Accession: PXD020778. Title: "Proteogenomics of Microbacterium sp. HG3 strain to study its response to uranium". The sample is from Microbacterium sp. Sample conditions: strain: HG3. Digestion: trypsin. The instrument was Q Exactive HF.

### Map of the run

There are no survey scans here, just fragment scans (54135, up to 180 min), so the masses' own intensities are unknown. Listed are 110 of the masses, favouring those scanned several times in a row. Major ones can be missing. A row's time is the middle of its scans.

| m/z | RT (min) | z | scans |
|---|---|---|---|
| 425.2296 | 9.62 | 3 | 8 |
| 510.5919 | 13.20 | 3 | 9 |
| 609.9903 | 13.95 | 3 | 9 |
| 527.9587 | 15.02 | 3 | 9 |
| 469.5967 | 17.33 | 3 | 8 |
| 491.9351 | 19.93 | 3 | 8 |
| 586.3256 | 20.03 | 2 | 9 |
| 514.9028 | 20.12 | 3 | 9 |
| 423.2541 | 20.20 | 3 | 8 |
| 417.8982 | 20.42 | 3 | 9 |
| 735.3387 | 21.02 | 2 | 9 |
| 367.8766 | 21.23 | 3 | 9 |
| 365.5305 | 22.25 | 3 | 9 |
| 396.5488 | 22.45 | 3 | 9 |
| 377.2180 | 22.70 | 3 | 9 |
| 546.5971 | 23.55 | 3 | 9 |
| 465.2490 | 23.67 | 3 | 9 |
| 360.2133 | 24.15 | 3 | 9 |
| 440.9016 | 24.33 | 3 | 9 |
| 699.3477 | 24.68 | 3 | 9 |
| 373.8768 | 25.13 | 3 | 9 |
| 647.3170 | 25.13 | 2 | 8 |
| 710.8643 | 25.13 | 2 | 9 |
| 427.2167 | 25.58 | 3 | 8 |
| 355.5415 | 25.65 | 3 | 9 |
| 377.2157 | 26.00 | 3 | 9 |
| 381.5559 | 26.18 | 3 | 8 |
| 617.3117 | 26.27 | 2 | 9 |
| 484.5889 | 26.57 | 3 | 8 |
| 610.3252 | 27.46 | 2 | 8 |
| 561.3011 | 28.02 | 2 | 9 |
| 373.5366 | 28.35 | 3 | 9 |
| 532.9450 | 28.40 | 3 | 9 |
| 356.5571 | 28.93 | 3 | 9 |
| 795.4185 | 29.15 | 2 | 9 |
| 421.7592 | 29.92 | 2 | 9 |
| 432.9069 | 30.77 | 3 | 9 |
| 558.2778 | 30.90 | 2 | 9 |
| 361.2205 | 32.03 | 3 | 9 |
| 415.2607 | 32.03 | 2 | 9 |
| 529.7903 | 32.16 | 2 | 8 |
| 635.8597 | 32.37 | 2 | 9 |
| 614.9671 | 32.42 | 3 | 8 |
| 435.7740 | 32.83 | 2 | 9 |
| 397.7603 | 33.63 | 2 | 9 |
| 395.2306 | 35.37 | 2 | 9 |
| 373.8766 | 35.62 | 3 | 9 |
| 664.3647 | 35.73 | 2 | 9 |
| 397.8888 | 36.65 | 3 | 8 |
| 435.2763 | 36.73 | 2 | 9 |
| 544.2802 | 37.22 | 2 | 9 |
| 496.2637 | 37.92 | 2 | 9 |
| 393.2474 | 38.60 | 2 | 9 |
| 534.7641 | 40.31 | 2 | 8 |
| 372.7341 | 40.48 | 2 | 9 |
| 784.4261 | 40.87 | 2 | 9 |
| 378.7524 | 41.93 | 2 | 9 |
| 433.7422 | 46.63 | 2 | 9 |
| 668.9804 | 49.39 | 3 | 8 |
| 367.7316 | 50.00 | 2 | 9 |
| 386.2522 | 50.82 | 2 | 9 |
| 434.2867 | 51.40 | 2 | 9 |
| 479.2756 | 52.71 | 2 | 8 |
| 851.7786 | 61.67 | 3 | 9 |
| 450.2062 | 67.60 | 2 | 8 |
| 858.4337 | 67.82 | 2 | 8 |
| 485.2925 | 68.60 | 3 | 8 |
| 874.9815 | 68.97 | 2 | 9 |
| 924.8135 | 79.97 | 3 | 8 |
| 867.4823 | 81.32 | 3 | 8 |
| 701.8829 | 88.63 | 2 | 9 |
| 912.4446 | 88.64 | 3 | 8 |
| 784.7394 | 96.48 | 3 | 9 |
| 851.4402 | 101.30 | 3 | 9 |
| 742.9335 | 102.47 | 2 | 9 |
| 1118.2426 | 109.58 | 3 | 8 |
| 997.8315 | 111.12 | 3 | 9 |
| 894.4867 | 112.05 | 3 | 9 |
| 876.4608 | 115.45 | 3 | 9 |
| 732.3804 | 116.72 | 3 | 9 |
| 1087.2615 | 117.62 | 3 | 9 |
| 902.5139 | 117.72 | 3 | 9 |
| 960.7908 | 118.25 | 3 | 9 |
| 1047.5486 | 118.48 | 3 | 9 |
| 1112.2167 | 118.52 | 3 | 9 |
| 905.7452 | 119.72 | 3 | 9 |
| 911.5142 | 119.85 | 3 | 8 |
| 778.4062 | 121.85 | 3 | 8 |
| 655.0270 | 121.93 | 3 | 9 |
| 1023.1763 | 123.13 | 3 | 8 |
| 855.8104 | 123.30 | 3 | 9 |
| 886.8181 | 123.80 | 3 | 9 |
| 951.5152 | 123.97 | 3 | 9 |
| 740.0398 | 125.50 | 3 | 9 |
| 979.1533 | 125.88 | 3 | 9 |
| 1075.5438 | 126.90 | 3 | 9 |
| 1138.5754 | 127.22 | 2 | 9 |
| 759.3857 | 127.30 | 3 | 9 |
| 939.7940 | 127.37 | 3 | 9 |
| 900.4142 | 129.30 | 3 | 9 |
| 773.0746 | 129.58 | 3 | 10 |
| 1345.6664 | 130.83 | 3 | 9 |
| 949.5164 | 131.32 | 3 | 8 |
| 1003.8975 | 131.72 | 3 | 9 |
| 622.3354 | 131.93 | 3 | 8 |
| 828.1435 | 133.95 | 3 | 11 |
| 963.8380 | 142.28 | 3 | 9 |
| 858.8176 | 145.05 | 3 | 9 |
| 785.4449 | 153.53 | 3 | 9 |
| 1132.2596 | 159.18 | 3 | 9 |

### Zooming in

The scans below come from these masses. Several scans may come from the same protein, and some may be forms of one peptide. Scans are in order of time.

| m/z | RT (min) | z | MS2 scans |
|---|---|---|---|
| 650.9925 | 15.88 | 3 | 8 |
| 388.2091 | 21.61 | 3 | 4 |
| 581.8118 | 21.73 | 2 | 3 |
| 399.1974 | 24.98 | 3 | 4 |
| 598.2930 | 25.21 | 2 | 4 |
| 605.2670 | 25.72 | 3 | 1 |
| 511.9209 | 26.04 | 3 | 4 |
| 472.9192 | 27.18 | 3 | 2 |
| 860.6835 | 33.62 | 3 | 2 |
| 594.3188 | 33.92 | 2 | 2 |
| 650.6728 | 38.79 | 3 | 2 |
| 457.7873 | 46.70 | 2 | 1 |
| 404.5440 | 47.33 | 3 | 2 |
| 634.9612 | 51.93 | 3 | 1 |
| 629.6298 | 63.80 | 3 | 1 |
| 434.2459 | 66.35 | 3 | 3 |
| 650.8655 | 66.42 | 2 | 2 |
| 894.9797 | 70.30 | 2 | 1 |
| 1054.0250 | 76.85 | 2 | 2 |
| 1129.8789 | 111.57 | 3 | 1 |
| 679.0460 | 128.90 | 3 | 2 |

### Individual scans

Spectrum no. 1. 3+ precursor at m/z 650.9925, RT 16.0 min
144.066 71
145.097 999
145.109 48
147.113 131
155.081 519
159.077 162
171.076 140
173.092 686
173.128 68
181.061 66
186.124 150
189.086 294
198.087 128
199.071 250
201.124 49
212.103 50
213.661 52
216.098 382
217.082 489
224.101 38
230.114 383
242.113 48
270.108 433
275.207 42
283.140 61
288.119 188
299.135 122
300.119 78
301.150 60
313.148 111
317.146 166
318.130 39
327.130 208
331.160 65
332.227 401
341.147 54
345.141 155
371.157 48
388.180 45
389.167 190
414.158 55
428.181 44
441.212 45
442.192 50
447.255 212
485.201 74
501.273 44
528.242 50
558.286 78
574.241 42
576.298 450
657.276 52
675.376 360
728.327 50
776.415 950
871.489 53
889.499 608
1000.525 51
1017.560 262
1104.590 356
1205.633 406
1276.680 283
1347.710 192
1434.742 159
Top candidate: ATDTQSAATSQLTVEDGKK, probability 0.99
Marked peaks:
144.066 71 unassigned
145.097 999 a2
145.109 48 unassigned
147.113 131 y1
155.081 519 b2-H2O
159.077 162 internal-SA
171.076 140 internal-TS-H2O
173.092 686 b2
173.128 68 internal-TV-CO
181.061 66 unassigned
186.124 150 internal-GK
189.086 294 internal-TS
198.087 128 internal-QS-H2O
199.071 250 internal-TD-H2O
201.124 49 internal-TV
212.103 50 internal-TQ-H2O
213.661 52 unassigned
216.098 382 internal-QS
217.082 489 internal-TD
224.101 38 unassigned
230.114 383 internal-TQ
242.113 48 unassigned
270.108 433 b3-H2O
275.207 42 y2
283.140 61 unassigned
288.119 188 b3
299.135 122 internal-TQS-H2O
300.119 78 internal-TDT-H2O
301.150 60 internal-DGK
313.148 111 unassigned
317.146 166 internal-TQS
318.130 39 internal-TDT
327.130 208 internal-DTQ-H2O
331.160 65 internal-SAAT
332.227 401 y3
341.147 54 unassigned
345.141 155 internal-DTQ
371.157 48 b4-H2O
388.180 45 internal-TQSA
389.167 190 b4
414.158 55 unassigned
428.181 44 unassigned
441.212 45 unassigned
442.192 50 unassigned
447.255 212 y4
485.201 74 unassigned
501.273 44 unassigned
528.242 50 unassigned
558.286 78 y5-H2O
574.241 42 unassigned
576.298 450 y5
657.276 52 unassigned
675.376 360 unassigned
728.327 50 b8-H2O
776.415 950 y7
871.489 53 y8-H2O
889.499 608 y8
1000.525 51 y9-NH3
1017.560 262 y9
1104.590 356 y10
1205.633 406 y11
1276.680 283 y12
1347.710 192 y13
1434.742 159 y14

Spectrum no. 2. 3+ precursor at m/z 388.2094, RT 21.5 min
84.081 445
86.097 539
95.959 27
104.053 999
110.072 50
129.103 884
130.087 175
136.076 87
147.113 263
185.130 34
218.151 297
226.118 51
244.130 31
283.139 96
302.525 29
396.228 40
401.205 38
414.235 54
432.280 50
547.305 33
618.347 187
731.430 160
Top candidate: MGDKLADTIAK, probability 0.99
Marked peaks:
84.081 445 Imm-K-NH3
86.097 539 Imm-L/I
95.959 27 unassigned
104.053 999 Imm-M
110.072 50 unassigned
129.103 884 y1-H2O
130.087 175 y1-NH3
136.076 87 unassigned
147.113 263 y1
185.130 34 internal-LA
218.151 297 y2
226.118 51 unassigned
244.130 31 internal-DK
283.139 96 unassigned
302.525 29 unassigned
396.228 40 unassigned
401.205 38 internal-LADT
414.235 54 internal-GDKL
432.280 50 y4
547.305 33 y5
618.347 187 y6
731.430 160 y7

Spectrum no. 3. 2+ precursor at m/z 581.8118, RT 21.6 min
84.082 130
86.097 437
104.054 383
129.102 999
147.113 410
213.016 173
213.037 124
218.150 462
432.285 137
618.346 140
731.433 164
Same neutral mass as scan 2, in a different charge state and at about the same time. The peaks in common include scan 2's y1, y2, y4, y6 and y7.
Top candidate: MGDKLADTIAK, probability 0.99
Marked peaks:
84.082 130 Imm-K-NH3
86.097 437 Imm-L/I
104.054 383 Imm-M
129.102 999 y1-H2O
147.113 410 y1
213.016 173 unassigned
213.037 124 unassigned
218.150 462 y2
432.285 137 y4
618.346 140 y6
731.433 164 y7

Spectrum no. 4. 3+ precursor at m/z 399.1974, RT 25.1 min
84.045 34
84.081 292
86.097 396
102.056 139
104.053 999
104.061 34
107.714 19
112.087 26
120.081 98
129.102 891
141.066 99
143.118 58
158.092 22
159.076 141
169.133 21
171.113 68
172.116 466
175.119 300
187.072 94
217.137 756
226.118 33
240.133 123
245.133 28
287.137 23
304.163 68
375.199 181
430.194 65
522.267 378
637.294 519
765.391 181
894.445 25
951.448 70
Top candidate: MLGEKDFAER, probability 0.99
Protein: Glutamate--tRNA ligase (gltX, A0ACD4B1W0, Microbacterium maritypicum)
Marked peaks:
84.045 34 Imm-E-H2O
84.081 292 Imm-K-NH3
86.097 396 Imm-L/I
102.056 139 Imm-E
104.053 999 Imm-M
104.061 34 unassigned
107.714 19 unassigned
112.087 26 Imm-R-NH3
120.081 98 Imm-F
129.102 891 unassigned
141.066 99 unassigned
143.118 58 internal-LG-CO
158.092 22 y1-NH3
159.076 141 internal-GE-CO
169.133 21 unassigned
171.113 68 internal-LG
172.116 466 unassigned
175.119 300 y1
187.072 94 internal-GE
217.137 756 a2
226.118 33 unassigned
240.133 123 unassigned
245.133 28 b2
287.137 23 y2-NH3
304.163 68 y2
375.199 181 y3
430.194 65 internal-GEKD
522.267 378 y4
637.294 519 y5
765.391 181 y6
894.445 25 y7
951.448 70 y8

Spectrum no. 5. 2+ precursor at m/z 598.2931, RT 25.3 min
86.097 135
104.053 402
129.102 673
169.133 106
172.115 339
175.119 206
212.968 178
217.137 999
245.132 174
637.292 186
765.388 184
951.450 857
The same neutral mass as scan 4, at another charge and at about the same time. Recurring here: that scan's b2, y1, y5, y6 and y8.
Top candidate: MLGEKDFAER, probability 0.90
Protein: Glutamate--tRNA ligase (gltX, A0ACD4B1W0, Microbacterium maritypicum)
Marked peaks:
86.097 135 Imm-L/I
104.053 402 Imm-M
129.102 673 unassigned
169.133 106 unassigned
172.115 339 unassigned
175.119 206 y1
212.968 178 unassigned
217.137 999 a2
245.132 174 b2
637.292 186 y5
765.388 184 y6
951.450 857 y8

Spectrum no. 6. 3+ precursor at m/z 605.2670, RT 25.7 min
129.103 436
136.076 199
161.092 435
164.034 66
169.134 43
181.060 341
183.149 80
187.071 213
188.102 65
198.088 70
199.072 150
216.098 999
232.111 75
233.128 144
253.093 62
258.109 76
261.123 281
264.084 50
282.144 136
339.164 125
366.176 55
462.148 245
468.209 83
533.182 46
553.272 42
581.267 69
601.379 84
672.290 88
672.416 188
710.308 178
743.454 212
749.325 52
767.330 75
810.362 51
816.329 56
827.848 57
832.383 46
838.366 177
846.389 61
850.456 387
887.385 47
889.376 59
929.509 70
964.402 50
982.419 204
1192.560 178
Top candidate: unassigned

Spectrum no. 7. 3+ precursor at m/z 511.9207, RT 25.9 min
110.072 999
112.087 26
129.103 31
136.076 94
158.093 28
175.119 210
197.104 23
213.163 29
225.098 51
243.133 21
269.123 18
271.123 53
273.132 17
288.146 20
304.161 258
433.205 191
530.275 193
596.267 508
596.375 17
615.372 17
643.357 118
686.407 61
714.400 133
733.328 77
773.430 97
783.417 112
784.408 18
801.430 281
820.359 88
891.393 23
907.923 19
Top candidate: MRLELASHYEER, probability 0.99
Marked peaks:
110.072 999 Imm-H
112.087 26 Imm-R-NH3
129.103 31 unassigned
136.076 94 Imm-Y
158.093 28 y1-NH3
175.119 210 y1
197.104 23 internal-SH-CO
213.163 29 unassigned
225.098 51 internal-SH
243.133 21 internal-LE
269.123 18 unassigned
271.123 53 b2-NH3
273.132 17 unassigned
288.146 20 b2
304.161 258 y2
433.205 191 y3
530.275 193 b4
596.267 508 y4
596.375 17 unassigned
615.372 17 unassigned
643.357 118 b5
686.407 61 unassigned
714.400 133 b6
733.328 77 y5
773.430 97 a7
783.417 112 b7-H2O
784.408 18 b7-NH3
801.430 281 b7
820.359 88 y6
891.393 23 y7
907.923 19 unassigned

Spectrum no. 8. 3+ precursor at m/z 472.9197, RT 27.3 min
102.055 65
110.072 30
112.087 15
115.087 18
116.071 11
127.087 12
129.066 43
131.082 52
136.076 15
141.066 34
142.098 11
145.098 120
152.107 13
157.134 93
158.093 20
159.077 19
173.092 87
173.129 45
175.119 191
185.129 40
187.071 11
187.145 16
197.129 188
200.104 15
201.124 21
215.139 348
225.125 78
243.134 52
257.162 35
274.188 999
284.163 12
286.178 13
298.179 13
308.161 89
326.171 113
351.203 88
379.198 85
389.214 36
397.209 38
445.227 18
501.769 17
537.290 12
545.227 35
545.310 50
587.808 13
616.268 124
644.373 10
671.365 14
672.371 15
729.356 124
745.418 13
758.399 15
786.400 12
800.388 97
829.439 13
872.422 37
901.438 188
Top candidate: ELTALAGTRDDVR, probability 0.99
Protein: Uncharacterized protein (MLI01_19970, A0A4Y4B8R6, Microbacterium maritypicum)
Marked peaks:
102.055 65 a1
110.072 30 unassigned
112.087 15 Imm-R-NH3
115.087 18 unassigned
116.071 11 unassigned
127.087 12 unassigned
129.066 43 internal-AG
131.082 52 internal-GT-CO
136.076 15 unassigned
141.066 34 internal-GT-H2O
142.098 11 unassigned
145.098 120 internal-TA-CO
152.107 13 unassigned
157.134 93 internal-AL-CO
158.093 20 y1-NH3
159.077 19 internal-GT
173.092 87 internal-TA
173.129 45 unassigned
175.119 191 y1
185.129 40 internal-AL
187.071 11 unassigned
187.145 16 unassigned
197.129 188 unassigned
200.104 15 unassigned
201.124 21 unassigned
215.139 348 a2
225.125 78 b2-H2O
243.134 52 b2
257.162 35 y2-NH3
274.188 999 y2
284.163 12 unassigned
286.178 13 internal-LTA
298.179 13 unassigned
308.161 89 unassigned
326.171 113 b3-H2O
351.203 88 unassigned
379.198 85 unassigned
389.214 36 y3
397.209 38 b4-H2O
445.227 18 y8++
501.769 17 y9++
537.290 12 y10++
545.227 35 unassigned
545.310 50 unassigned
587.808 13 y11++
616.268 124 unassigned
644.373 10 unassigned
671.365 14 unassigned
672.371 15 unassigned
729.356 124 unassigned
745.418 13 unassigned
758.399 15 unassigned
786.400 12 unassigned
800.388 97 unassigned
829.439 13 unassigned
872.422 37 y8-NH3
901.438 188 unassigned

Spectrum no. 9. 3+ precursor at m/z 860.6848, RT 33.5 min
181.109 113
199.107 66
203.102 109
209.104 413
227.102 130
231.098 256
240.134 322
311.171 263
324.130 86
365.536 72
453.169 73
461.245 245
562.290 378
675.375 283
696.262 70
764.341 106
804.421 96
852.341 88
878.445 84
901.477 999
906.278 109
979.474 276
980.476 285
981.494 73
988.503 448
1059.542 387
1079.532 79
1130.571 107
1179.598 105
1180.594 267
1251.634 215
Top candidate: unidentified

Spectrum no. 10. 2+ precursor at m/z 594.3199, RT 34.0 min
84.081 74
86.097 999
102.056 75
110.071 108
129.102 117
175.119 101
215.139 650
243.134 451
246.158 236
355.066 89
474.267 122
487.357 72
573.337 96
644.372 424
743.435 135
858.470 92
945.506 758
Top candidate: LESDVAVVEAR, probability 0.99
Protein: Uncharacterized protein (MLI01_19970, A0A4Y4B8R6, Microbacterium maritypicum)
Marked peaks:
84.081 74 unassigned
86.097 999 Imm-L/I
102.056 75 Imm-E
110.071 108 unassigned
129.102 117 unassigned
175.119 101 y1
215.139 650 a2
243.134 451 b2
246.158 236 y2
355.066 89 unassigned
474.267 122 y4
487.357 72 unassigned
573.337 96 y5
644.372 424 y6
743.435 135 y7
858.470 92 y8
945.506 758 y9

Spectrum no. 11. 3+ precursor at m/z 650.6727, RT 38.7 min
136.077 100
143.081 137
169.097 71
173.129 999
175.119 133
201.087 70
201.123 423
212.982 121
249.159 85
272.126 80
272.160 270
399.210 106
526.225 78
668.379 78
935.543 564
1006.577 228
Top candidate: SIAAEAGAGSEAPAVVAVSHR, probability 0.90
Marked peaks:
136.077 100 unassigned
143.081 137 internal-AA
169.097 71 internal-AP
173.129 999 a2
175.119 133 y1
201.087 70 internal-AE
201.123 423 b2
212.982 121 unassigned
249.159 85 unassigned
272.126 80 internal-AAE
272.160 270 b3
399.210 106 y3
526.225 78 unassigned
668.379 78 y6
935.543 564 y9
1006.577 228 y10

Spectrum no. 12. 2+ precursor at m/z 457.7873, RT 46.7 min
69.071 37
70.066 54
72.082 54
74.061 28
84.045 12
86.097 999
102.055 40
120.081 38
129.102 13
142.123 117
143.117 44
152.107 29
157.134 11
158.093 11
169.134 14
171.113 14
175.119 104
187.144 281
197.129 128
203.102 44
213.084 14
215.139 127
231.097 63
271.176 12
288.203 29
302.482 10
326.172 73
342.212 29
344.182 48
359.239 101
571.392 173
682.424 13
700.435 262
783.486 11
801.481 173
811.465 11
Top candidate: ITELVAIR, probability 0.99
Protein: Uncharacterized protein (MLI01_19970, A0A4Y4B8R6, Microbacterium maritypicum)
Marked peaks:
69.071 37 unassigned
70.066 54 unassigned
72.082 54 Imm-V
74.061 28 Imm-T
84.045 12 Imm-E-H2O
86.097 999 Imm-L/I
102.055 40 Imm-E
120.081 38 unassigned
129.102 13 unassigned
142.123 117 unassigned
143.117 44 internal-VA-CO
152.107 29 unassigned
157.134 11 unassigned
158.093 11 y1-NH3
169.134 14 unassigned
171.113 14 internal-VA
175.119 104 y1
187.144 281 a2
197.129 128 b2-H2O
203.102 44 internal-TE-CO
213.084 14 unassigned
215.139 127 b2
231.097 63 internal-TE
271.176 12 y2-NH3
288.203 29 y2
302.482 10 unassigned
326.172 73 b3-H2O
342.212 29 y3-NH3
344.182 48 b3
359.239 101 y3
571.392 173 y5
682.424 13 y6-H2O
700.435 262 y6
783.486 11 unassigned
801.481 173 y7
811.465 11 unassigned

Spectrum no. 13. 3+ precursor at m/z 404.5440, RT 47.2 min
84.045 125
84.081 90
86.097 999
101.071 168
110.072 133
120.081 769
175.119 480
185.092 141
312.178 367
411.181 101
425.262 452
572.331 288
Top candidate: DPQADLFLHR, probability 0.90
Protein: Glutamate--tRNA ligase (gltX, A0ACD4B1W0, Microbacterium maritypicum)
Marked peaks:
84.045 125 Imm-Q-NH3
84.081 90 unassigned
86.097 999 Imm-L/I
101.071 168 Imm-Q
110.072 133 Imm-H
120.081 769 Imm-F
175.119 480 y1
185.092 141 a2
312.178 367 y2
411.181 101 unassigned
425.262 452 y3
572.331 288 y4

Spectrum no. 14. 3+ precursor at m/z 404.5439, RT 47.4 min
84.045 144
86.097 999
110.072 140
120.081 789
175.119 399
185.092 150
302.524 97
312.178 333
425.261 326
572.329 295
The same precursor as scan 13 and at about the same time. Shared peaks include scan 13's y1, y2, y3 and y4.
Top candidate: DPQADLFLHR, probability 0.90
Protein: Glutamate--tRNA ligase (gltX, A0ACD4B1W0, Microbacterium maritypicum)
Marked peaks:
84.045 144 Imm-Q-NH3
86.097 999 Imm-L/I
110.072 140 Imm-H
120.081 789 Imm-F
175.119 399 y1
185.092 150 a2
302.524 97 unassigned
312.178 333 y2
425.261 326 y3
572.329 295 y4

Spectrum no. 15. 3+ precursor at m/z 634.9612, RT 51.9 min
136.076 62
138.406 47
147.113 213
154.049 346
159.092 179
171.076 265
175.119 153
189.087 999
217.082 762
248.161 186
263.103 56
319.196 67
Top candidate: SEFDWTRPM[Oxidation]SPYAATK, probability 0.90
Marked peaks:
136.076 62 Imm-Y
138.406 47 unassigned
147.113 213 y1
154.049 346 unassigned
159.092 179 Imm-W
171.076 265 unassigned
175.119 153 unassigned
189.087 999 a2
217.082 762 b2
248.161 186 y2
263.103 56 internal-FD
319.196 67 y3

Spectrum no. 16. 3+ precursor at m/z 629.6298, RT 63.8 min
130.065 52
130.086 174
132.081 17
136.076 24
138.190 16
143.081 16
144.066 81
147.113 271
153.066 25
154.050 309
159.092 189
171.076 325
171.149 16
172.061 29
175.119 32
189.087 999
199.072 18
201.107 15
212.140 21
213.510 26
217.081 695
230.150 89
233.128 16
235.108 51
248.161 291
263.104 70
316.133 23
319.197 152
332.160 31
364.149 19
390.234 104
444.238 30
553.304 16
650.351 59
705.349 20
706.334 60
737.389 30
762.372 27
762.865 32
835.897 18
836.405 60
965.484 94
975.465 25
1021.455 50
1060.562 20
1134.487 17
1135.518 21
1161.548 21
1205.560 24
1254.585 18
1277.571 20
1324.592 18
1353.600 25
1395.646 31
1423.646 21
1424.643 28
Against scan 15, the neutral mass is about 15.99 Da lighter. Recurring here: that scan's b2, y1, y2 and y3.
Top candidate: SEFDWTRPMSPYAATK, probability 0.99
Marked peaks:
130.065 52 unassigned
130.086 174 y1-NH3
132.081 17 unassigned
136.076 24 Imm-Y
138.190 16 unassigned
143.081 16 internal-AA
144.066 81 unassigned
147.113 271 y1
153.066 25 unassigned
154.050 309 unassigned
159.092 189 Imm-W
171.076 325 unassigned
171.149 16 unassigned
172.061 29 unassigned
175.119 32 unassigned
189.087 999 a2
199.072 18 b2-H2O
201.107 15 unassigned
212.140 21 unassigned
213.510 26 unassigned
217.081 695 b2
230.150 89 y2-H2O
233.128 16 unassigned
235.108 51 internal-YA
248.161 291 y2
263.104 70 internal-FD
316.133 23 internal-PMS
319.197 152 y3
332.160 31 internal-PYA
364.149 19 b3
390.234 104 y4
444.238 30 internal-WTR
553.304 16 y5
650.351 59 y6
705.349 20 unassigned
706.334 60 unassigned
737.389 30 y7
762.372 27 y13++
762.865 32 unassigned
835.897 18 y14++
836.405 60 unassigned
965.484 94 y9
975.465 25 unassigned
1021.455 50 unassigned
1060.562 20 unassigned
1134.487 17 unassigned
1135.518 21 unassigned
1161.548 21 unassigned
1205.560 24 unassigned
1254.585 18 unassigned
1277.571 20 unassigned
1324.592 18 unassigned
1353.600 25 unassigned
1395.646 31 unassigned
1423.646 21 unassigned
1424.643 28 unassigned

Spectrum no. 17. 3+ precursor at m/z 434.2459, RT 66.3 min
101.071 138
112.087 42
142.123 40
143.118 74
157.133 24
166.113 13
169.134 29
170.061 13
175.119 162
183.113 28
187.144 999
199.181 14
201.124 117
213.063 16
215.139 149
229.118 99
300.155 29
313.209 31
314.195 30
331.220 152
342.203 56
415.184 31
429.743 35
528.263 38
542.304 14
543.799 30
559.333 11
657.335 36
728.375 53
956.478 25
Top candidate: TLLDIADLDRR, probability 0.99
Protein: Uncharacterized protein (MLI01_19970, A0A4Y4B8R6, Microbacterium maritypicum)
Marked peaks:
101.071 138 unassigned
112.087 42 Imm-R-NH3
142.123 40 unassigned
143.118 74 unassigned
157.133 24 unassigned
166.113 13 y2++
169.134 29 unassigned
170.061 13 unassigned
175.119 162 y1
183.113 28 unassigned
187.144 999 a2
199.181 14 unassigned
201.124 117 internal-LD-CO
213.063 16 unassigned
215.139 149 b2
229.118 99 internal-LD
300.155 29 internal-DIA
313.209 31 y2-H2O
314.195 30 y2-NH3
331.220 152 y2
342.203 56 internal-LLD
415.184 31 internal-DIAD
429.743 35 y7++
528.263 38 unassigned
542.304 14 y4-NH3
543.799 30 y9++
559.333 11 y4
657.335 36 y5-NH3
728.375 53 y6-NH3
956.478 25 y8-NH3

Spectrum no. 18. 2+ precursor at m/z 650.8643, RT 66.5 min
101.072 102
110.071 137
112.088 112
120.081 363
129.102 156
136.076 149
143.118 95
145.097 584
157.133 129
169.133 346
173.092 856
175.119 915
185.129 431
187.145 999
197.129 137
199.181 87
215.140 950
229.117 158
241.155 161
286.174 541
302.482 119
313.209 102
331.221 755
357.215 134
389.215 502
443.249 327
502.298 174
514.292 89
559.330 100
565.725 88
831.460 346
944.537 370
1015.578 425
Same neutral mass as scan 17, at another charge and at about the same time. Shared peaks include that scan's b2, y1, y2 and y4.
Top candidate: TLLDIADLDRR, probability 0.99
Protein: Uncharacterized protein (MLI01_19970, A0A4Y4B8R6, Microbacterium maritypicum)
Marked peaks:
101.072 102 unassigned
110.071 137 unassigned
112.088 112 Imm-R-NH3
120.081 363 unassigned
129.102 156 unassigned
136.076 149 unassigned
143.118 95 unassigned
145.097 584 unassigned
157.133 129 unassigned
169.133 346 unassigned
173.092 856 unassigned
175.119 915 y1
185.129 431 unassigned
187.145 999 a2
197.129 137 b2-H2O
199.181 87 unassigned
215.140 950 b2
229.117 158 unassigned
241.155 161 unassigned
286.174 541 unassigned
302.482 119 unassigned
313.209 102 y2-H2O
331.221 755 y2
357.215 134 unassigned
389.215 502 unassigned
443.249 327 b4
502.298 174 unassigned
514.292 89 unassigned
559.330 100 y4
565.725 88 unassigned
831.460 346 unassigned
944.537 370 unassigned
1015.578 425 unassigned
Likely co-fragmented peptide: TAIAIDTIINQK [z=2] - 173.092: b2; 357.215: b4; 389.215: y3; 502.298: y4; 831.460: y7; 944.537: y8; 1015.578: y9

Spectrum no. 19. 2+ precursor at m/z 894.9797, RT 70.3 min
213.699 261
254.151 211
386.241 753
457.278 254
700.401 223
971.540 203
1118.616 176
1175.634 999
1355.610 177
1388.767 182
Top candidate: ASIENVGFGTISGVAPAAK, probability 0.90
Marked peaks:
213.699 261 unassigned
254.151 211 b3-H2O
386.241 753 y4
457.278 254 y5
700.401 223 y8
971.540 203 y11
1118.616 176 y12
1175.634 999 y13
1355.610 177 unassigned
1388.767 182 y15

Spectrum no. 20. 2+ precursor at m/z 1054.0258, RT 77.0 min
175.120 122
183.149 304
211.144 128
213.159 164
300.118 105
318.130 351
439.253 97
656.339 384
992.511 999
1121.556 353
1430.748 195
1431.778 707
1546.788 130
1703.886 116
Top candidate: TTDMIDPLVEPPAAPPTADR, probability 0.90
Marked peaks:
175.120 122 y1
183.149 304 internal-PL-CO
211.144 128 internal-PL
213.159 164 internal-LV
300.118 105 b3-H2O
318.130 351 b3
439.253 97 internal-IDPL
656.339 384 y6
992.511 999 y10
1121.556 353 y11
1430.748 195 y14
1431.778 707 unassigned
1546.788 130 unassigned
1703.886 116 unassigned

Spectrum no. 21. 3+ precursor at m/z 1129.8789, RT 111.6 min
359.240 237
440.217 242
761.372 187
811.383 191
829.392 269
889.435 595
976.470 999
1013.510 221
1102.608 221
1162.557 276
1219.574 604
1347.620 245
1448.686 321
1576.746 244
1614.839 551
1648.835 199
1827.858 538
Top candidate: EGGLTLEEIASGPASAAWAQTQGWSGATGEDLAR, probability 0.90
Marked peaks:
359.240 237 y3
440.217 242 b5-H2O
761.372 187 y7
811.383 191 b8-H2O
829.392 269 b8
889.435 595 y9
976.470 999 y10
1013.510 221 b10
1102.608 221 unassigned
1162.557 276 y11
1219.574 604 y12
1347.620 245 y13
1448.686 321 y14
1576.746 244 y15
1614.839 551 unassigned
1648.835 199 unassigned
1827.858 538 unassigned

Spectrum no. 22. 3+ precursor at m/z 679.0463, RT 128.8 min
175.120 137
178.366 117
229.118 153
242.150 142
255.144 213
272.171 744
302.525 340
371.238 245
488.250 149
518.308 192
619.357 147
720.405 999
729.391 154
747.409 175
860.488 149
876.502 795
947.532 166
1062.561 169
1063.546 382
Top candidate: QLSLYAALIDAGVTTFVPR, probability 0.99
Protein: Glutamate--tRNA ligase (gltX, A0ACD4B1W0, Microbacterium maritypicum)
Marked peaks:
175.120 137 y1
178.366 117 unassigned
229.118 153 internal-ID
242.150 142 b2
255.144 213 y2-NH3
272.171 744 y2
302.525 340 unassigned
371.238 245 y3
488.250 149 unassigned
518.308 192 y4
619.357 147 y5
720.405 999 y6
729.391 154 b7-H2O
747.409 175 b7
860.488 149 b8
876.502 795 y8
947.532 166 y9
1062.561 169 y10
1063.546 382 unassigned

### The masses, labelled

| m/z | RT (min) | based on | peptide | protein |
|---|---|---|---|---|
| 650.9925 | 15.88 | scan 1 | ATDTQSAATSQLTVEDGKK | - |
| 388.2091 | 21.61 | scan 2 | MGDKLADTIAK | - |
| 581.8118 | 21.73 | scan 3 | MGDKLADTIAK | - |
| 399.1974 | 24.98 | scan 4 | MLGEKDFAER | gltX |
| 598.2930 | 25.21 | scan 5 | MLGEKDFAER | gltX |
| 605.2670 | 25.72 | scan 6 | unknown | - |
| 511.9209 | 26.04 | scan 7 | MRLELASHYEER | - |
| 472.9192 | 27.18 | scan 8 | ELTALAGTRDDVR | Uncharacterized protein (A0A4Y4B8R6) |
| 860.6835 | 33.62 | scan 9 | unknown | - |
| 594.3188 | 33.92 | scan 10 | LESDVAVVEAR | Uncharacterized protein (A0A4Y4B8R6) |
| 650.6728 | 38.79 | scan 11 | SIAAEAGAGSEAPAVVAVSHR | - |
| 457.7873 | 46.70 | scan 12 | ITELVAIR | Uncharacterized protein (A0A4Y4B8R6) |
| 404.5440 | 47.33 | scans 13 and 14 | DPQADLFLHR | gltX |
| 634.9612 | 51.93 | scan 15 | SEFDWTRPM[Oxidation]SPYAATK | - |
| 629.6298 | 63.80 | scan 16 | SEFDWTRPMSPYAATK | - |
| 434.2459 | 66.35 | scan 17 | TLLDIADLDRR | Uncharacterized protein (A0A4Y4B8R6) |
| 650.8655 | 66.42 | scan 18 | TLLDIADLDRR | Uncharacterized protein (A0A4Y4B8R6) |
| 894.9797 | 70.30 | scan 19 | ASIENVGFGTISGVAPAAK | - |
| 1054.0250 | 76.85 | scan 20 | TTDMIDPLVEPPAAPPTADR | - |
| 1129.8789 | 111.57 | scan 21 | EGGLTLEEIASGPASAAWAQTQGWSGATGEDLAR | - |
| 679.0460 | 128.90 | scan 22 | QLSLYAALIDAGVTTFVPR | gltX |

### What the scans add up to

- Scans 4, 5, 13, 14 and 22: 3 peptides of Glutamate--tRNA ligase (gltX, A0ACD4B1W0, Microbacterium maritypicum). These scans cover residues 234-252, 272-281 and 344-353 of its 501 residues.
- Scans 8, 10, 12, 17 and 18: 4 peptides of Uncharacterized protein (MLI01_19970, A0A4Y4B8R6, Microbacterium maritypicum). These scans cover residues 10-20, 37-44, 50-62 and 68-78 of its 244 residues.